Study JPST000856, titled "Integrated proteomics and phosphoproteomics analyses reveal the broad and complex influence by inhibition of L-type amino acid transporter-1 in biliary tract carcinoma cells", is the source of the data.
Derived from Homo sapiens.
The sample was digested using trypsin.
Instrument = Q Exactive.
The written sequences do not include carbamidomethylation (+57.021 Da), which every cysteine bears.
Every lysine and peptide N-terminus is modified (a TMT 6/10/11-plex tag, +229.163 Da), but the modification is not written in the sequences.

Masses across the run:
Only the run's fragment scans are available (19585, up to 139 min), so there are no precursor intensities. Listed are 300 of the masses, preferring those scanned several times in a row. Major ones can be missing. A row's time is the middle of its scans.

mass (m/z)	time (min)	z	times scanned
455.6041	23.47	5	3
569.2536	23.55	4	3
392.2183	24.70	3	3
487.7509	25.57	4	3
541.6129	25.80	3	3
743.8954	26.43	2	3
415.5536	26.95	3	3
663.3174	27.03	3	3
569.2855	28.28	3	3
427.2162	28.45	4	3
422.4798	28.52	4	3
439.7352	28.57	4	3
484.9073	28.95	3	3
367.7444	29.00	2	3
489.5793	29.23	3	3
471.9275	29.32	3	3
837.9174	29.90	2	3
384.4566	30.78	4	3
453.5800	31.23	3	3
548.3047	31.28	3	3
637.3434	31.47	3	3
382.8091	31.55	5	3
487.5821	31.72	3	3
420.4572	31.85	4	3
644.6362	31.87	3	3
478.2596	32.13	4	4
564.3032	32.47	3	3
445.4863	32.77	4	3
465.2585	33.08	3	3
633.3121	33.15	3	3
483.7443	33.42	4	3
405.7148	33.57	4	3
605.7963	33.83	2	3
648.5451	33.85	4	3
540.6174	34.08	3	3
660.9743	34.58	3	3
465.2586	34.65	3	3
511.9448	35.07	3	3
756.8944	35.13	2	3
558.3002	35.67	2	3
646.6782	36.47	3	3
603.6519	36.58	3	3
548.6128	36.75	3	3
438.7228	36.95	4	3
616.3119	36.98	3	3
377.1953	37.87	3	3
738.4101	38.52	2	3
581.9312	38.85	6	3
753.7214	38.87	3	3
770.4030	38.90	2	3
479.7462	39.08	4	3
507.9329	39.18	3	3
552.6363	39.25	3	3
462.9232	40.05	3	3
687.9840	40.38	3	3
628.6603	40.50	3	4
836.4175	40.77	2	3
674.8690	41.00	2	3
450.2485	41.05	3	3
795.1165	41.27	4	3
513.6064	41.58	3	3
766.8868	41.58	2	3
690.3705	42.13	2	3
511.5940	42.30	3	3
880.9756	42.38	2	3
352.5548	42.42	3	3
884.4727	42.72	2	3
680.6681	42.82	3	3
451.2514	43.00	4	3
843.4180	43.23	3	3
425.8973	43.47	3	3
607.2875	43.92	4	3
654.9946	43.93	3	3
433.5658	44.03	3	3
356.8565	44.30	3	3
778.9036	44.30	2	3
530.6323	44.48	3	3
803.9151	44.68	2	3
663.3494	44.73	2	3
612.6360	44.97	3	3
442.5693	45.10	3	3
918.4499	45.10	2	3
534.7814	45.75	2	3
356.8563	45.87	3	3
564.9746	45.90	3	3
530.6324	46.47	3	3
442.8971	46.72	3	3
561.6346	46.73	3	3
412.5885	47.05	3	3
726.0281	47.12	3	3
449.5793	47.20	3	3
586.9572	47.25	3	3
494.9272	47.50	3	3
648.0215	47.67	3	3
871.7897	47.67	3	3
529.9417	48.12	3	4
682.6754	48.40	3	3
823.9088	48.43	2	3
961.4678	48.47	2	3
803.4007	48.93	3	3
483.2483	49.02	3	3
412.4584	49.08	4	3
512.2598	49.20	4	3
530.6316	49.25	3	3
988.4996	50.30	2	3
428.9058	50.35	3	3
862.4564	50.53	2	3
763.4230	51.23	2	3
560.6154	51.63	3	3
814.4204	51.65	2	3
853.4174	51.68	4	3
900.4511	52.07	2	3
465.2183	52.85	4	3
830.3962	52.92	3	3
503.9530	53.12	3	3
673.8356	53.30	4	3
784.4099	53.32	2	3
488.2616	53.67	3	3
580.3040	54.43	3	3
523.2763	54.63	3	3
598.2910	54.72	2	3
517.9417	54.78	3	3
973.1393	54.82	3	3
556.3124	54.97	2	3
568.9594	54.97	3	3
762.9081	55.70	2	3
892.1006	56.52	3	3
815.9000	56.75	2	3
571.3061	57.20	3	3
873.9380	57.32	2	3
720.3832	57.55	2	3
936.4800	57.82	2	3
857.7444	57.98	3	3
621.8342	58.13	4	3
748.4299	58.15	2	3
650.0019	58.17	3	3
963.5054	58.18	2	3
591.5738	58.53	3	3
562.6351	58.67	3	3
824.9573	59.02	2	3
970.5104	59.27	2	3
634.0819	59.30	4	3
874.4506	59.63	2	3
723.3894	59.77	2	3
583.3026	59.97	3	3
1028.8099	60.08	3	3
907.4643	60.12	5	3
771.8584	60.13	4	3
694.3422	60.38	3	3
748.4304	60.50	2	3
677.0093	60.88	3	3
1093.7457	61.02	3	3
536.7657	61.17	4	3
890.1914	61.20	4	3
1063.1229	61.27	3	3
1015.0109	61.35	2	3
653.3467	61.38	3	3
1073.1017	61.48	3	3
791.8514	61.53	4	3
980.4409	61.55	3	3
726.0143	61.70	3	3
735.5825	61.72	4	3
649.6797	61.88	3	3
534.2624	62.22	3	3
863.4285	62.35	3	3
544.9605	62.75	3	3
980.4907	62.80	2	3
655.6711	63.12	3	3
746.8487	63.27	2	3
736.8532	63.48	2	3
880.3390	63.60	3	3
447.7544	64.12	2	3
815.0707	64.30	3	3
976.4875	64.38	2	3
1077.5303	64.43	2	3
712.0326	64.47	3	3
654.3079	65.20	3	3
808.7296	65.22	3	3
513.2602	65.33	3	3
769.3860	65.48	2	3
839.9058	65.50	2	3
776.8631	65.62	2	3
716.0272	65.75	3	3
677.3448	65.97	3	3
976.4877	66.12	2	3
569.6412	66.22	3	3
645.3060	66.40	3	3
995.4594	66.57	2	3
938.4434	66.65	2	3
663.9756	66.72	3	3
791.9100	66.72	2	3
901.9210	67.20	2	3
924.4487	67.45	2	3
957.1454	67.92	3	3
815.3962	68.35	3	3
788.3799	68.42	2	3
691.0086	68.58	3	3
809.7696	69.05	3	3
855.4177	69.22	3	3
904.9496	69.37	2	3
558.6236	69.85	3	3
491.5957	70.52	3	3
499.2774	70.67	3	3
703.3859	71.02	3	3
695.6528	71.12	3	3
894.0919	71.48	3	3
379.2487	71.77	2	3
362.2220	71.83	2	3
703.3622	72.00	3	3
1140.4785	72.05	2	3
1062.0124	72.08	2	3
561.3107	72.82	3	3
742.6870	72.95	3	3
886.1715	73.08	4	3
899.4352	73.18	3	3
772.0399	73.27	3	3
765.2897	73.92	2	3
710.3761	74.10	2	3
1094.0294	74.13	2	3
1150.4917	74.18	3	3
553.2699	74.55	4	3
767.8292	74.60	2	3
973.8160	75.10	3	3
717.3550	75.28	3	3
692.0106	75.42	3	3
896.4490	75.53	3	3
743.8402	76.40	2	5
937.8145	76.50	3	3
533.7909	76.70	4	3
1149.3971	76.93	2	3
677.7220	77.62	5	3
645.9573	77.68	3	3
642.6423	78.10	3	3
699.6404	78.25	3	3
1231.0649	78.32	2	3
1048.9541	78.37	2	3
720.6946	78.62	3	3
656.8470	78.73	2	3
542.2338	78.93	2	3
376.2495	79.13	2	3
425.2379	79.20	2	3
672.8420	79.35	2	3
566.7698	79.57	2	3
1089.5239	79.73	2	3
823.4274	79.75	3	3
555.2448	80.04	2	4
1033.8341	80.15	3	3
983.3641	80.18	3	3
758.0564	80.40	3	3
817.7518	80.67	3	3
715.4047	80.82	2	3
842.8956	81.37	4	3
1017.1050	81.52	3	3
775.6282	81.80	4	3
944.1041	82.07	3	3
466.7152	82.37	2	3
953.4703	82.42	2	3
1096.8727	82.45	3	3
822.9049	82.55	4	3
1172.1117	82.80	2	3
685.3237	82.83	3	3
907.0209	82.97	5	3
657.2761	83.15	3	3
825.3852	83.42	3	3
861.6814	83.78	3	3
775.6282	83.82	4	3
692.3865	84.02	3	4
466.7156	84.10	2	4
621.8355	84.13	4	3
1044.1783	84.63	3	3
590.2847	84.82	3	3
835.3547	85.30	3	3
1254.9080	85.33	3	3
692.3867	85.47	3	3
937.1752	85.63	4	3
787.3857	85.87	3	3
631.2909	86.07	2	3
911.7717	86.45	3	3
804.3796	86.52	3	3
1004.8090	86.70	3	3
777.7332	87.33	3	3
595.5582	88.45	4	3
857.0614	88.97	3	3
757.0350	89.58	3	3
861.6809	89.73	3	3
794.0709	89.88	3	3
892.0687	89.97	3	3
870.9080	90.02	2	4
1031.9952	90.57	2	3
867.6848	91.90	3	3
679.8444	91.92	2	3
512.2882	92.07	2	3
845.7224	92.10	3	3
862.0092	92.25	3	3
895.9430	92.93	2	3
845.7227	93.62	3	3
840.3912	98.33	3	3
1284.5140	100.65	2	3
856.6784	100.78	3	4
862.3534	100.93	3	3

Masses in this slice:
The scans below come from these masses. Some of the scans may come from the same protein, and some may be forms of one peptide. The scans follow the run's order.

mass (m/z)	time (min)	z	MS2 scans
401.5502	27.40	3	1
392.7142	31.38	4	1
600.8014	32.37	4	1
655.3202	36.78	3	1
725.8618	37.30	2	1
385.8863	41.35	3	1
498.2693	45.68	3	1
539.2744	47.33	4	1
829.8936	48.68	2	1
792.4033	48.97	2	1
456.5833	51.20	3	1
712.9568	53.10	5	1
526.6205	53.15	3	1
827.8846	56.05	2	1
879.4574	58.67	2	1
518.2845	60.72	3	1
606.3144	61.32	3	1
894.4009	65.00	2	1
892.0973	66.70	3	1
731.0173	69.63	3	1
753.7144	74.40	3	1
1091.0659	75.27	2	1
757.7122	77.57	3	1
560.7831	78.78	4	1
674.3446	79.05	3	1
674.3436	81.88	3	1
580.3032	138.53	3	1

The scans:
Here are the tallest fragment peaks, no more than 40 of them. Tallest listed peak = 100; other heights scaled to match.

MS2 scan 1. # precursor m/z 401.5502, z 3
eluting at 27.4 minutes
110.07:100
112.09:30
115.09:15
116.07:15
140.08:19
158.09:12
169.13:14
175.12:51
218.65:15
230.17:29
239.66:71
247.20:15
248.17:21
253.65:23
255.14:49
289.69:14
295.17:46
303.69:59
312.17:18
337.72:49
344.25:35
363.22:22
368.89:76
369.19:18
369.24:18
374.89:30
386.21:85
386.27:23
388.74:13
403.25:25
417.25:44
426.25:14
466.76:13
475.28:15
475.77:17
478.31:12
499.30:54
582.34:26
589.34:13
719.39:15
Candidate sequences: {"RHT(ph)LGGPR": "near certain, 99%"}
Ions assigned:
110.07	Imm-H
112.09	Imm-R-NH3
158.09	y1-NH3
175.12	y1
230.17	intact tag
253.65	b2-NH3²⁺
255.14	y2-NH3
303.69	b3-H3PO4²⁺
312.17	y3-NH3
368.89	parent-H3PO4³⁺
369.19	y4-NH3
386.21	y4
386.27	b1
388.74	b5-H3PO4²⁺
417.25	b6-H3PO4²⁺
499.30	y5
582.34	y6-H3PO4
719.39	y7-H3PO4

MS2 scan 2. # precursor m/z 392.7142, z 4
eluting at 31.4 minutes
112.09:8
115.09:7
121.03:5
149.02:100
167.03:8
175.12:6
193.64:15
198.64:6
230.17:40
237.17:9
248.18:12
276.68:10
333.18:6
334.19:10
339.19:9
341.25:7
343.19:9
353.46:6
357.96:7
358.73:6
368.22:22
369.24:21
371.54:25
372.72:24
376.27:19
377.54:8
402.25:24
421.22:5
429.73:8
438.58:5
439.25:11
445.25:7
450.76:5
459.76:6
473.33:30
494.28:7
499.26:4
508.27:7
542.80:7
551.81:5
Candidate sequences: {"RPS(ph)DSSRPK": "near certain, 98%"}
Ions assigned:
112.09	Imm-R-NH3
193.64	b1²⁺
230.17	intact tag
237.17	y2²⁺
276.68	b3-H3PO4²⁺
334.19	b4-H3PO4²⁺
358.73	y4²⁺
368.22	parent-H3PO4⁴⁺
376.27	y1
402.25	y5²⁺
421.22	b6-H3PO4²⁺
450.76	y6-H2O²⁺
459.76	y6²⁺
473.33	y2
494.28	y7-H3PO4²⁺
542.80	y8-H3PO4²⁺

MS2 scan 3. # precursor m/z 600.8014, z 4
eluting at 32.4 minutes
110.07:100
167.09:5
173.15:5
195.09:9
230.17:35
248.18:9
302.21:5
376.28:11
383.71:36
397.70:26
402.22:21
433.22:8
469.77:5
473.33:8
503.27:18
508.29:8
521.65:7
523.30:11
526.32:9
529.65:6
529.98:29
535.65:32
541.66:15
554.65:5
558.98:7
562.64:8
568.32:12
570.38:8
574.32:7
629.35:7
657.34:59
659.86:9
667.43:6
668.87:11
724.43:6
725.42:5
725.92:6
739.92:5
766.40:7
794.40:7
Candidate sequences: {"GDTPGHATPGHGGATSS(ph)ARK": "toss-up, 45%", "GDTPGHATPGHGGATS(ph)SARK": "long shot, 20%", "GDTPGHATPGHGGAT(ph)SSARK": "long shot, 15%", "GDTPGHAT(ph)PGHGGATSSARK": "long shot, 5%"}
The peaks do not settle the modification site.
Ions assigned (first sequence):
110.07	Imm-H
167.09	internal GH-CO
195.09	internal GH
230.17	intact tag
302.21	y3²⁺
376.28	y1
397.70	b6²⁺
402.22	b2
433.22	b7²⁺
503.27	b3
523.30	y9-H3PO4²⁺
629.35	a5
657.34	b5
668.87	y12-H3PO4²⁺
766.40	a6
794.40	b6

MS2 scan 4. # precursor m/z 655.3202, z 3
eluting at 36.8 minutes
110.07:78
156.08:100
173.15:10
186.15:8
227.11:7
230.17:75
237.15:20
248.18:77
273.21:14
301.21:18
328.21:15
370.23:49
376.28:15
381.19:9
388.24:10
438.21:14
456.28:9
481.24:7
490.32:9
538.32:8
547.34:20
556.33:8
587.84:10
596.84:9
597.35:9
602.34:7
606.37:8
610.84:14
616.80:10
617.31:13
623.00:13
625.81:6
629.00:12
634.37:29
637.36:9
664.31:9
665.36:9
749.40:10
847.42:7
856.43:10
Candidate sequences: {"SRLS(ph)SSSSNDSGNK": "very likely, 85%"}
Ions assigned:
230.17	intact tag
237.15	b2²⁺
328.21	b4-H3PO4²⁺
376.28	y1
456.28	b2-NH3
490.32	y2
547.34	y3
616.80	b10-H3PO4²⁺
617.31	b10-H3PO4²⁺+i
634.37	y4
749.40	y5

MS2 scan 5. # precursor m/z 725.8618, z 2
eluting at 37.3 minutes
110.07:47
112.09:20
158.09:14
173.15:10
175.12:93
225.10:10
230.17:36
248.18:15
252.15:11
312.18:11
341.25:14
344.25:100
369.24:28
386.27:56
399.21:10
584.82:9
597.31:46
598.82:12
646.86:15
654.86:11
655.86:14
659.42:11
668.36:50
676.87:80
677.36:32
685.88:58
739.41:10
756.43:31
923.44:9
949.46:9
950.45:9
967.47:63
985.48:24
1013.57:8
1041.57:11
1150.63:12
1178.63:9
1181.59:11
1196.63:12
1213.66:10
Candidate sequences: {"RPGFS(ph)PTSHR": "near certain, 99%"}
Ions assigned:
110.07	Imm-H
112.09	Imm-R-NH3
158.09	y1-NH3
175.12	y1
225.10	internal SH
230.17	intact tag
312.18	y2
386.27	b1
399.21	y3
597.31	y5
676.87	parent-H3PO4²⁺
756.43	b5-H3PO4
967.47	y9-H3PO4
1041.57	b8-H3PO4
1178.63	b9-H3PO4

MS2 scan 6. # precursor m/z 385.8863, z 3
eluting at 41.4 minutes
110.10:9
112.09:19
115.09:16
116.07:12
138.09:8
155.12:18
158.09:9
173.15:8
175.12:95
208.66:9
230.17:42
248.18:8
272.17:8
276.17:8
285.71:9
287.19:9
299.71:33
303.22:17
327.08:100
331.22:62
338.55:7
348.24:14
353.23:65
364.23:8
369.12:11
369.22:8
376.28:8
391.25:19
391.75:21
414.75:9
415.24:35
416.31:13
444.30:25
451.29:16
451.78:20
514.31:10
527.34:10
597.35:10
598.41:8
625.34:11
Candidate sequences: {"TIT(ph)VTRR": "very likely, 90%", "T(ph)ITVTRR": "long shot, 5%"}
The peaks do not settle the modification site.
Ions assigned (first sequence):
112.09	Imm-R-NH3
158.09	y1-NH3
175.12	y1
230.17	intact tag
303.22	a1
331.22	b1
353.23	parent-H3PO4³⁺
364.23	y6-H3PO4²⁺
415.24	y3-NH3
416.31	a2
444.30	b2
514.31	y4-NH3
527.34	b3-H3PO4

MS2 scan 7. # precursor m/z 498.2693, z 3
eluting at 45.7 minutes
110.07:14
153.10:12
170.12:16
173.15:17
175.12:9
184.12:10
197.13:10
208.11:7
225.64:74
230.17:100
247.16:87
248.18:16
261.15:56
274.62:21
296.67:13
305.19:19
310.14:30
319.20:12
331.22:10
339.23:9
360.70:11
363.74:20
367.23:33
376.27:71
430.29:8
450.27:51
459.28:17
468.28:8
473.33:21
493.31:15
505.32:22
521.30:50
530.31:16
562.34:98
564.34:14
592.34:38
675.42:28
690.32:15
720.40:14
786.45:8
Candidate sequences: {"HT(ph)AAQLGEK": "near certain, 99%"}
Ions assigned:
110.07	Imm-H
184.12	b1²⁺
225.64	b2-H3PO4²⁺
230.17	intact tag
261.15	b3-H3PO4²⁺
274.62	b2²⁺
296.67	b4-H3PO4²⁺
310.14	b3²⁺
339.23	a1
360.70	b5-H3PO4²⁺
367.23	b1
376.27	y1
450.27	b2-H3PO4
505.32	y2
521.30	b3-H3PO4
562.34	y3
592.34	b4-H3PO4
675.42	y4
690.32	b4
720.40	b5-H3PO4
786.45	y5-NH3

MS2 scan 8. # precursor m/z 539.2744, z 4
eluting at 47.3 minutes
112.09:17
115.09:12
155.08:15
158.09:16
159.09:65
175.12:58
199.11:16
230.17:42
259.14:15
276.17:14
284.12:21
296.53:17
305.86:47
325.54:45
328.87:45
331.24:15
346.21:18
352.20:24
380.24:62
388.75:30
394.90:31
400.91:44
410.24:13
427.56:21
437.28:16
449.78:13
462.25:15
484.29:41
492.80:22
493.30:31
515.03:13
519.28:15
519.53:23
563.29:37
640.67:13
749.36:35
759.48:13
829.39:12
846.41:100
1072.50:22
Candidate sequences: {"KGDRS(ph)PEPGQTWTR picked at isotope +1": "likely, 65%"}
Ions assigned:
112.09	Imm-R-NH3
158.09	y1-NH3
159.09	Imm-W
175.12	y1
230.17	intact tag
259.14	y2-NH3
276.17	y2
284.12	internal EPG
305.86	b4³⁺
380.24	b3²⁺
449.78	b4-NH3²⁺
462.25	y3
492.80	b5-H3PO4²⁺
563.29	y4
759.48	b3

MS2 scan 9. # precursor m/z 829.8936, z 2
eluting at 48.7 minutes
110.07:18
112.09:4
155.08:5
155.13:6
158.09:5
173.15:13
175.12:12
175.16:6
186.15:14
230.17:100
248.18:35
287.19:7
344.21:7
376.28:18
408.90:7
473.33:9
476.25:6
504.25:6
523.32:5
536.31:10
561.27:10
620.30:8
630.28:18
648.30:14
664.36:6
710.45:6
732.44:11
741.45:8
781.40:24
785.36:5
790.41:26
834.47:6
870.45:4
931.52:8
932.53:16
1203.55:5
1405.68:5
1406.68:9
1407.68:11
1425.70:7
Candidate sequences: {"GGCGS(ph)PGLQCK": "near certain, 99%"}
Ions assigned:
230.17	intact tag
287.19	b1
344.21	b2
376.28	y1
476.25	a3
504.25	b3
536.31	y2
561.27	b4
630.28	b5-H3PO4
664.36	y3
834.47	y5
931.52	y6

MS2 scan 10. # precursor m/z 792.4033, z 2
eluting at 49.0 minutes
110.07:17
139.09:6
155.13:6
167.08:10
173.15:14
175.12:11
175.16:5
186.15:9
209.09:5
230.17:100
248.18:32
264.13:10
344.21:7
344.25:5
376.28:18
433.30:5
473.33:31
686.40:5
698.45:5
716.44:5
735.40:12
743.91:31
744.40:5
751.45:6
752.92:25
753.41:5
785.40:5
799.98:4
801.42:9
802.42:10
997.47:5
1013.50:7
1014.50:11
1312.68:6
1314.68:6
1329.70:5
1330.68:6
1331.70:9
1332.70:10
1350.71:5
Candidate sequences: {"NRWDET(ph)PK": "near certain, 99%"}
Ions assigned:
230.17	intact tag
344.21	b1
376.28	y1
473.33	y2
801.42	b4
1013.50	b6-H3PO4

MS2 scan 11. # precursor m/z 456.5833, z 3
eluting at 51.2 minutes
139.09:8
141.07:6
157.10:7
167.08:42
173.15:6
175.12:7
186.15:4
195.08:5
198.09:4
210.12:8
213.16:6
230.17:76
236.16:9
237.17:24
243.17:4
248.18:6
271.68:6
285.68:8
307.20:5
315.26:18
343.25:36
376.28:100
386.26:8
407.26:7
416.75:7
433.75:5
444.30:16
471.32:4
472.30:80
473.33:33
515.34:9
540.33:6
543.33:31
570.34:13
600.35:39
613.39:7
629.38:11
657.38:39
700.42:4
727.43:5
Candidate sequences: {"LEAGGAS(ph)PK": "near certain, 99%"}
Ions assigned:
230.17	intact tag
237.17	y2²⁺
271.68	y3-H3PO4²⁺
307.20	y4-H3PO4²⁺
315.26	a1
343.25	b1
376.28	y1
444.30	a2
472.30	b2
473.33	y2
515.34	a3
543.33	b3
600.35	b4
613.39	y4-H3PO4
629.38	a5
657.38	b5
727.43	y6-H3PO4

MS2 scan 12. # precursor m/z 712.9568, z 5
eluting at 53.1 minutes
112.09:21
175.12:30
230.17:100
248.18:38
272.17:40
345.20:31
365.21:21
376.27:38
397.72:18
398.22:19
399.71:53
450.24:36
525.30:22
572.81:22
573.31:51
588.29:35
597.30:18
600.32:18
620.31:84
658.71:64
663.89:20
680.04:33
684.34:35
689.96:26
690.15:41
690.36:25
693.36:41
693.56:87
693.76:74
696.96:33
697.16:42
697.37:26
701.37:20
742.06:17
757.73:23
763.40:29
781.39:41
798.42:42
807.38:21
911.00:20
Candidate sequences: {"DLDRPESQS(ph)PKRPPEDFETPSGERPR": "likely, 65%", "DLDRPES(ph)QSPKRPPEDFETPSGERPR": "long shot, 20%"}
The peaks do not settle the modification site.
Ions assigned (first sequence):
112.09	Imm-R-NH3
175.12	y1
230.17	intact tag
272.17	y2
345.20	b1
365.21	b4²⁺
399.71	y7²⁺
450.24	y8²⁺
573.31	b3
588.29	y10²⁺
597.30	y5-NH3
620.31	b9-H3PO4²⁺
684.34	y6-NH3
693.36	parent-H3PO4⁵⁺
693.56	parent-H3PO4⁵⁺+i
693.76	parent-H3PO4⁵⁺+2i
701.37	y6
742.06	y17³⁺
781.39	y7-NH3
798.42	y7
807.38	y14²⁺

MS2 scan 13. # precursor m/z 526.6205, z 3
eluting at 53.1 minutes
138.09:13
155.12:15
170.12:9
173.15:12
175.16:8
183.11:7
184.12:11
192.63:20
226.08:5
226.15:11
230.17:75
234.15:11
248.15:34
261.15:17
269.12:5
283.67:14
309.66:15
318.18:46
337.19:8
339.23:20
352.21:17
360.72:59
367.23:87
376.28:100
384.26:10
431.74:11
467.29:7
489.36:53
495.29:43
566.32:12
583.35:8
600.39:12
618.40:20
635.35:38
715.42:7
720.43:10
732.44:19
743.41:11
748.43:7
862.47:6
Candidate sequences: {"HQAS(ph)INELK": "near certain, 99%"}
Ions assigned:
184.12	b1²⁺
230.17	intact tag
248.15	b2²⁺
283.67	b3²⁺
318.18	b4-H3PO4²⁺
339.23	a1
367.23	b1
376.28	y1
431.74	b6-H3PO4²⁺
467.29	a2
489.36	y2
495.29	b2
566.32	b3
600.39	y3-H2O
618.40	y3
635.35	b4-H3PO4
715.42	y4-NH3
732.44	y4
748.43	b5-H3PO4
862.47	b6-H3PO4

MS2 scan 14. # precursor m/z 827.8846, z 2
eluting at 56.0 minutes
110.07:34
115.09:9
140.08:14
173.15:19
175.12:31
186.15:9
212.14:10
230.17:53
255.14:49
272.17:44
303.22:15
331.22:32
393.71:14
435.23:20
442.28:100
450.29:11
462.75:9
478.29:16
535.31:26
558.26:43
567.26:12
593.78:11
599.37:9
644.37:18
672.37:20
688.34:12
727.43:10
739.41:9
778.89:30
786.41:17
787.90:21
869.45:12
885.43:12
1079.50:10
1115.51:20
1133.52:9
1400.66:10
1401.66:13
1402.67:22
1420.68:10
Candidate sequences: {"TFGHNT(ph)MDAVPR": "near certain, 99%"}
Ions assigned:
110.07	Imm-H
175.12	y1
230.17	intact tag
255.14	y2-NH3
272.17	y2
303.22	a1
331.22	b1
435.23	b6-H3PO4²⁺
442.28	y4
450.29	a2
478.29	b2
535.31	b3
558.26	b8-H3PO4²⁺
593.78	b9-H3PO4²⁺
644.37	a4
672.37	b4
688.34	y6
778.89	parent-H3PO4²⁺
786.41	b5
869.45	b6-H3PO4
885.43	y8-H3PO4
1079.50	y10-H3PO4
1115.51	b8-H3PO4

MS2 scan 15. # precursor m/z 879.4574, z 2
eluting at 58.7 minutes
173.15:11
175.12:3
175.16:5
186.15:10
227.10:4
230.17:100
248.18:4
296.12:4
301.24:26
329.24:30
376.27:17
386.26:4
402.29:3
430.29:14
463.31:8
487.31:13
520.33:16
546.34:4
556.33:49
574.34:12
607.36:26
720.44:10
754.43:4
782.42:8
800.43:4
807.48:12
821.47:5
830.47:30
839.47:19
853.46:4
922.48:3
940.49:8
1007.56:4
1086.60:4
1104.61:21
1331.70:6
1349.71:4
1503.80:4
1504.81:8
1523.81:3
Candidate sequences: {"VTGS(ph)PEASISGSK": "near certain, 99%"}
Ions assigned:
227.10	internal PE
230.17	intact tag
301.24	a1
329.24	b1
376.27	y1
402.29	a2
430.29	b2
463.31	y2
487.31	b3
520.33	y3
556.33	b4-H3PO4
607.36	y4
720.44	y5
782.42	b6-H3PO4
807.48	y6
830.47	parent-H3PO4²⁺
853.46	b7-H3PO4
940.49	b8-H3PO4
1007.56	y8
1086.60	y9-H2O
1104.61	y9
1331.70	y12-H3PO4

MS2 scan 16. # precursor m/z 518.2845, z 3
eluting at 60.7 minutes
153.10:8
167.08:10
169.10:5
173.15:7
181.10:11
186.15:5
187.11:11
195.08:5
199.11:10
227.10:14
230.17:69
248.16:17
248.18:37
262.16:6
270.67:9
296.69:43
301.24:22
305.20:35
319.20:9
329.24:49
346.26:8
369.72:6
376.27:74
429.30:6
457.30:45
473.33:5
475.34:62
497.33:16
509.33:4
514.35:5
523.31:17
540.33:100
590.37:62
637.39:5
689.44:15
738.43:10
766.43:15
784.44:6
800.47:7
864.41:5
Candidate sequences: {"VQT(ph)PEVDVK": "near certain, 99%"}
Ions assigned:
199.11	internal PE-CO
227.10	internal PE
230.17	intact tag
301.24	a1
329.24	b1
376.27	y1
429.30	a2
457.30	b2
475.34	y2
540.33	b3-H3PO4
590.37	y3
637.39	b4-H3PO4
689.44	y4
766.43	b5-H3PO4
800.47	y5-H2O
864.41	b5

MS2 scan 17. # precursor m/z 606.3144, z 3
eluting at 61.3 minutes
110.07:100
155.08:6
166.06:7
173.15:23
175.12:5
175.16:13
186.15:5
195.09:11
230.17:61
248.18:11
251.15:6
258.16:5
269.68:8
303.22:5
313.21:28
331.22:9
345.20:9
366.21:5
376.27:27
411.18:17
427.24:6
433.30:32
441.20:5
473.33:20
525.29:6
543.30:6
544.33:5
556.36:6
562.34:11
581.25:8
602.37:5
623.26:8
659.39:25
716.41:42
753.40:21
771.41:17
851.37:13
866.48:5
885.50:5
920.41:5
Candidate sequences: {"T(ph)PDIDIHGPEGK": "near certain, 99%"}
Ions assigned:
110.07	Imm-H
155.08	internal GP
195.09	internal HG
230.17	intact tag
251.15	internal IH
376.27	y1
411.18	b1
427.24	y6²⁺
433.30	y2
441.20	internal PDID
525.29	b3-H3PO4
544.33	y3-H2O
562.34	y3
623.26	b3
659.39	y4
716.41	y5
753.40	b5-H3PO4
851.37	b5
866.48	b6-H3PO4

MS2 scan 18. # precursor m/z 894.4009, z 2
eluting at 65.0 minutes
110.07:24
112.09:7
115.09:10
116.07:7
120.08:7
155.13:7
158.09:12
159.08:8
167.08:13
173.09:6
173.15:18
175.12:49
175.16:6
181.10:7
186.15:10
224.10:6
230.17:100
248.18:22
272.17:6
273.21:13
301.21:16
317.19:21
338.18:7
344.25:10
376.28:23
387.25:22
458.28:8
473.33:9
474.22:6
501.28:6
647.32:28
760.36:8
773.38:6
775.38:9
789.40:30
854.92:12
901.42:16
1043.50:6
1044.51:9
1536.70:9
Candidate sequences: {"ASSGDQGS(ph)PPCFLR": "very likely, 90%"}
Ions assigned:
112.09	Imm-R-NH3
120.08	Imm-F
158.09	y1-NH3
175.12	y1
230.17	intact tag
273.21	a1
301.21	b1
647.32	b5
775.38	b6
789.40	y6
901.42	b8-H3PO4
1043.50	y9-H3PO4

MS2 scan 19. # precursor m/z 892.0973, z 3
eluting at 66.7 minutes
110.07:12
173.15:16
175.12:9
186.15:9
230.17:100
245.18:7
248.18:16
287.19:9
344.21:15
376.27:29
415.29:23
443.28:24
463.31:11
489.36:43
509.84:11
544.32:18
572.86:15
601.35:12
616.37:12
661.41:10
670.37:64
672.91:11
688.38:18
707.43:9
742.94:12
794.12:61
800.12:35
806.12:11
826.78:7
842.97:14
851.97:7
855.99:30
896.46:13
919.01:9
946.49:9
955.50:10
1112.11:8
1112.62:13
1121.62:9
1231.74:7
Candidate sequences: {"GGVTGS(ph)PEAS(ph)ISGS(ph)KGDLK": "very likely, 90%", "GGVTGS(ph)PEAS(ph)IS(ph)GSKGDLK": "long shot, 10%"}
The peaks do not settle the modification site.
Ions assigned (first sequence):
230.17	intact tag
245.18	y2²⁺
287.19	b1
344.21	b2
376.27	y1
415.29	a3
443.28	b3
489.36	y2
509.84	y5²⁺
544.32	b4
572.86	y7-H3PO4²⁺
601.35	b5
616.37	y8-H3PO4²⁺
661.41	y4
670.37	b6-H3PO4
672.91	y9-H3PO4²⁺
896.46	b8-H3PO4
1231.74	y8-H3PO4

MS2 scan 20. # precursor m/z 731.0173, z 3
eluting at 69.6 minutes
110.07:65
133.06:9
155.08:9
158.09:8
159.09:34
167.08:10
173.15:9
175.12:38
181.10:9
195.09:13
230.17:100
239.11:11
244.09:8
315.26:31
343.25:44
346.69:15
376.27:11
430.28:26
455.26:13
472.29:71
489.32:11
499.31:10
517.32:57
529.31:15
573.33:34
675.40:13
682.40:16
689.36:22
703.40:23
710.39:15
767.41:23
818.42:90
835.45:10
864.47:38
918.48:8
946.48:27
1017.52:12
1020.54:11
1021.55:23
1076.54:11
Candidate sequences: {"LSSWDQAET(ph)PGHTPSLR": "near certain, 99%"}
Ions assigned:
110.07	Imm-H
155.08	internal PG
158.09	y1-NH3
159.09	Imm-W
175.12	y1
195.09	internal GH
230.17	intact tag
239.11	internal HT
244.09	internal DQ
315.26	a1
343.25	b1
346.69	y6-H2O²⁺
430.28	b2
455.26	y4-NH3
472.29	y4
489.32	a3
499.31	b3-H2O
517.32	b3
573.33	y5
675.40	a4
703.40	b4
710.39	y6
767.41	y7
818.42	b5
864.47	y8
918.48	a6
946.48	b6
1017.52	b7
1076.54	y10-H3PO4

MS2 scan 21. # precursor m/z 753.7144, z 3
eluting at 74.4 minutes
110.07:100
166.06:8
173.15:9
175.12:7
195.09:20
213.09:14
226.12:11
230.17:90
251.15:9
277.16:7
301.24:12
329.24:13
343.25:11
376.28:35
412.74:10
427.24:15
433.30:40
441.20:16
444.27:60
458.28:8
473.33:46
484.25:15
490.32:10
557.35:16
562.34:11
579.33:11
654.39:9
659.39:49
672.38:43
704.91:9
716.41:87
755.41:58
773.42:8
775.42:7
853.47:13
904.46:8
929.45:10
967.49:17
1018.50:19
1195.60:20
Compared with scan 17, this peptide measures about 442.20 Da heavier. The peaks in common include scan 17's y1, y2, y3, y4, y5 and y6²⁺.
Candidate sequences: {"VDIDT(ph)PDIDIHGPEGK": "near certain, 99%"}
Ions assigned:
110.07	Imm-H
195.09	internal HG
213.09	internal PD
230.17	intact tag
251.15	internal IH
301.24	a1
329.24	b1
376.28	y1
427.24	y6²⁺
433.30	y2
441.20	internal PDID
444.27	b2
557.35	b3
562.34	y3
659.39	y4
672.38	b4
716.41	y5
755.41	b5-H3PO4
853.47	y6
967.49	b7-H3PO4
1195.60	b9-H3PO4

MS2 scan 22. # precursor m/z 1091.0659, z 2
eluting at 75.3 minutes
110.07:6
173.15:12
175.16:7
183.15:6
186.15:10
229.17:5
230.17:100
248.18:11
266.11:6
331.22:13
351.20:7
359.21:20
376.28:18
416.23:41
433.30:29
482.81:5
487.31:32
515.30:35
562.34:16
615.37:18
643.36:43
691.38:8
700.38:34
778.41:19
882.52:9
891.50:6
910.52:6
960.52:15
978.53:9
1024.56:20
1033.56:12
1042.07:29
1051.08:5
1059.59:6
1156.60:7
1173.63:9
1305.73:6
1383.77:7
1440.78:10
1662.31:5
Candidate sequences: {"EGVQGPLNVS(ph)LSEEGK": "near certain, 99%"}
Ions assigned:
230.17	intact tag
331.22	a1
359.21	b1
376.28	y1
416.23	b2
433.30	y2
487.31	a3
515.30	b3
562.34	y3
615.37	a4
643.36	b4
691.38	y4
700.38	b5
778.41	y5
882.52	a7
891.50	y6
910.52	b7
960.52	y7-H3PO4
1024.56	b8
1042.07	parent-H3PO4²⁺
1059.59	y8-H3PO4
1173.63	y9-H3PO4
1305.73	b11-H3PO4
1383.77	y11-H3PO4
1440.78	y12-H3PO4

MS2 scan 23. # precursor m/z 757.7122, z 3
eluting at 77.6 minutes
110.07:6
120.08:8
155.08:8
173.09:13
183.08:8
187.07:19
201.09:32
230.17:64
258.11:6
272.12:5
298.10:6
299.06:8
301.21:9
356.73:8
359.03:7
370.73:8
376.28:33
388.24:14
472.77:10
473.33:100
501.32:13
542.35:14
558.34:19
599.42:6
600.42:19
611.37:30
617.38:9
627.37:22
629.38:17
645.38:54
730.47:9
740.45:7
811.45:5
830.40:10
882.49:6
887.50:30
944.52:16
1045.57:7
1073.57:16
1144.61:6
Candidate sequences: {"ASLGSLEGEAEAEASS(ph)PK": "very likely, 95%"}
Ions assigned:
173.09	internal EA-CO
183.08	internal EA-H2O
187.07	internal EG
201.09	internal EA
230.17	intact tag
258.11	internal GEA
272.12	internal AEA
301.21	b1
376.28	y1
388.24	b2
473.33	y2
501.32	b3
542.35	y3-H3PO4
558.34	b4
617.38	a5
627.37	b5-H2O
629.38	y4-H3PO4
645.38	b5
740.45	b6-H2O
887.50	b7
944.52	b8
1045.57	a9
1073.57	b9
1144.61	b10

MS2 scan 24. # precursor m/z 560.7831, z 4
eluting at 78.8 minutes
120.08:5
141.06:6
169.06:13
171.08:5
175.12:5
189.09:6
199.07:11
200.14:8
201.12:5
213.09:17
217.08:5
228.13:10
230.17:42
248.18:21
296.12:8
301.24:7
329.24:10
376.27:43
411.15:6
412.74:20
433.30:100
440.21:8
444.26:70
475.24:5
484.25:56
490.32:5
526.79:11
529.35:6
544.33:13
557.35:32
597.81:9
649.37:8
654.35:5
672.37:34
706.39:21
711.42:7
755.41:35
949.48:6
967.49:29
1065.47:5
Candidate sequences: {"VDIDT(ph)PDINIEGSEGK": "near certain, 99%"}
Ions assigned:
189.09	internal SE-CO
199.07	internal SE-H2O
200.14	internal IN-CO
213.09	internal PD
217.08	internal SE
228.13	internal IN
230.17	intact tag
301.24	a1
329.24	b1
376.27	y1
433.30	y2
440.21	internal PDIN
444.26	b2
529.35	a3
544.33	y3-H2O
557.35	b3
649.37	y4
672.37	b4
706.39	y5
755.41	b5-H3PO4
967.49	b7-H3PO4
1065.47	b7

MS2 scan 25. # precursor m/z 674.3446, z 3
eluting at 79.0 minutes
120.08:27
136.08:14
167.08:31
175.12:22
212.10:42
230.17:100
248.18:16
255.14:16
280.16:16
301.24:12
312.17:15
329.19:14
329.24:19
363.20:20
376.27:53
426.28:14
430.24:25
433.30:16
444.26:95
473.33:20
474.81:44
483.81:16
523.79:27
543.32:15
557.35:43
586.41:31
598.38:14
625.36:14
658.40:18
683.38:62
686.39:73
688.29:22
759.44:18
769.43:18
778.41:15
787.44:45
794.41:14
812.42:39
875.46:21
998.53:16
Candidate sequences: {"VDIETPNLEGT(ph)LTGPR": "near certain, 99%"}
Ions assigned:
175.12	y1
212.10	internal PN
230.17	intact tag
255.14	y2-NH3
301.24	a1
312.17	y3-NH3
329.19	y3
329.24	b1
430.24	y4
444.26	b2
543.32	y5
557.35	b3
658.40	a4
683.38	y7-H3PO4
686.39	b4
759.44	a5
769.43	b5-H2O
787.44	b5
812.42	y8-H3PO4
998.53	b7

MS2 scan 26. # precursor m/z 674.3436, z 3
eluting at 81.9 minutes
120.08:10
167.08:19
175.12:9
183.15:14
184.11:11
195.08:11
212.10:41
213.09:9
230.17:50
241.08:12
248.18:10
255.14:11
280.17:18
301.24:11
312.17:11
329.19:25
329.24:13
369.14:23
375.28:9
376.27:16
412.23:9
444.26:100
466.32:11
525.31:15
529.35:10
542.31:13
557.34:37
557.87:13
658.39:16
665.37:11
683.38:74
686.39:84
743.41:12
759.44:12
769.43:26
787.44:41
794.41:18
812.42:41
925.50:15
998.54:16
Same precursor as scan 25, but 3 min later. A modification may sit on another residue here, which would move the fragments between the two sites. Shared peaks include that scan's b1, b2, b3, b4, b5, b7, y1 and y3.
Candidate sequences: {"VDIETPNLEGTLT(ph)GPR": "very likely, 95%"}
Ions assigned:
175.12	y1
184.11	internal PN-CO
212.10	internal PN
230.17	intact tag
255.14	y2-NH3
301.24	a1
312.17	y3-NH3
329.19	y3
329.24	b1
412.23	y4-H3PO4
444.26	b2
525.31	y5-H3PO4
529.35	a3
557.34	b3
658.39	a4
683.38	y7-H3PO4
686.39	b4
759.44	a5
769.43	b5-H2O
787.44	b5
812.42	y8-H3PO4
925.50	y9-H3PO4
998.54	b7

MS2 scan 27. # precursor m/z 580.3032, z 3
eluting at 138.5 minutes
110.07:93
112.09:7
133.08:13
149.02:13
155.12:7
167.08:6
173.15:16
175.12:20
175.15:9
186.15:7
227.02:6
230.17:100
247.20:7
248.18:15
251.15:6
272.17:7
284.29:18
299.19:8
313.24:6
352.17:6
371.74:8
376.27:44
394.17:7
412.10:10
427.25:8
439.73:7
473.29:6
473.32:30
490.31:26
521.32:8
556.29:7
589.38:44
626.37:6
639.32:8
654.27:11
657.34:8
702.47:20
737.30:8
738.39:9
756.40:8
Candidate sequences: {"S(ph)QEM(ox)VHLVNK": "near certain, 99%"}
Ions assigned:
110.07	Imm-H
230.17	intact tag
376.27	y1
427.25	b2-H3PO4
473.29	y2-NH3
490.31	y2
556.29	b3-H3PO4
589.38	y3
654.27	b3
702.47	y4
737.30	b4-CH4SO

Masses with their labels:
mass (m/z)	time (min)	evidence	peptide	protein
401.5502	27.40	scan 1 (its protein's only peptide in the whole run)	RHT(ph)LGGPR	Isoform 10 of Sickle tail protein homolog (Q5T5P2-10) (or a close relative) (rests on one peptide)
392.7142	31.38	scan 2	RPS(ph)DSSRPK	SNW1
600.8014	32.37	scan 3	GDTPGHATPGHGGATSS(ph)ARK (site uncertain)	SF3B1
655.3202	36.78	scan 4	SRLS(ph)SSSSNDSGNK	AHNAK
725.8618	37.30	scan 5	RPGFS(ph)PTSHR	GTF3C2
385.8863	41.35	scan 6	TIT(ph)VTRR (site uncertain)	AHNAK
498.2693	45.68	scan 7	HT(ph)AAQLGEK	SLC12A2
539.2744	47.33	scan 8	KGDRS(ph)PEPGQTWTR picked at isotope +1 (uncertain)	AHNAK, if the peptide is right
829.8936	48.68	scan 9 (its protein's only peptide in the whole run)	GGCGS(ph)PGLQCK	PRAG1 (rests on one peptide)
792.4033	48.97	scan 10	NRWDET(ph)PK	SF3B1
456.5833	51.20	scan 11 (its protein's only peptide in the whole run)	LEAGGAS(ph)PK	C6orf47 (rests on one peptide)
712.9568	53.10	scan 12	DLDRPESQS(ph)PKRPPEDFETPSGERPR (site uncertain)	GTF3C2
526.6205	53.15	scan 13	HQAS(ph)INELK	EPB41L1
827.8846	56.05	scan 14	TFGHNT(ph)MDAVPR	SLC12A2
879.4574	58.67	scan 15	VTGS(ph)PEASISGSK	AHNAK
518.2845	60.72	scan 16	VQT(ph)PEVDVK	AHNAK
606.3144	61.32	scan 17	T(ph)PDIDIHGPEGK	AHNAK
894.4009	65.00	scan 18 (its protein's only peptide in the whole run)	ASSGDQGS(ph)PPCFLR	OBSL1 (rests on one peptide)
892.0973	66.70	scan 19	GGVTGS(ph)PEAS(ph)ISGS(ph)KGDLK (site uncertain)	AHNAK
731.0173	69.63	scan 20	LSSWDQAET(ph)PGHTPSLR	SF3B1
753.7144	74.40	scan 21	VDIDT(ph)PDIDIHGPEGK	AHNAK
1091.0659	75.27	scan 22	EGVQGPLNVS(ph)LSEEGK	TPR
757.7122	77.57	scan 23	ASLGSLEGEAEAEASS(ph)PK	AHNAK
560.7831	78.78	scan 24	VDIDT(ph)PDINIEGSEGK	AHNAK
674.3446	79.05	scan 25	VDIETPNLEGT(ph)LTGPR	AHNAK
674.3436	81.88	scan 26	VDIETPNLEGTLT(ph)GPR	AHNAK
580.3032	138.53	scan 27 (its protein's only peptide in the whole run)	S(ph)QEM(ox)VHLVNK	CD44 (rests on one peptide)

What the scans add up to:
- Scans 3, 10 and 20: 3 peptides of Splicing factor 3B subunit 1 (SF3B1, O75533). These scans cover residues 215-231 and 271-298 of its 1304 residues.
- Scans 4, 6, 15, 16, 17, 19, 21, 23, 24, 25 and 26: 10 peptides of Neuroblast differentiation-associated protein AHNAK (AHNAK, Q09666). These scans cover residues 150-156, 541-556, 3364-3372, 3712-3727, 4096-4111, 5726-5744, 5748-5765 and 5860-5873 of its 5890 residues. Scan 8 may belong here too.
- Scans 5 and 12: 2 peptides of General transcription factor 3C polypeptide 2 (GTF3C2, Q8WUA4). These scans cover residues 159-184 and 897-906 of its 911 residues.
- Scans 7 and 14: 2 peptides of Solute carrier family 12 member 2 (SLC12A2, P55011). These scans cover residues 212-223 and 229-237 of its 1212 residues.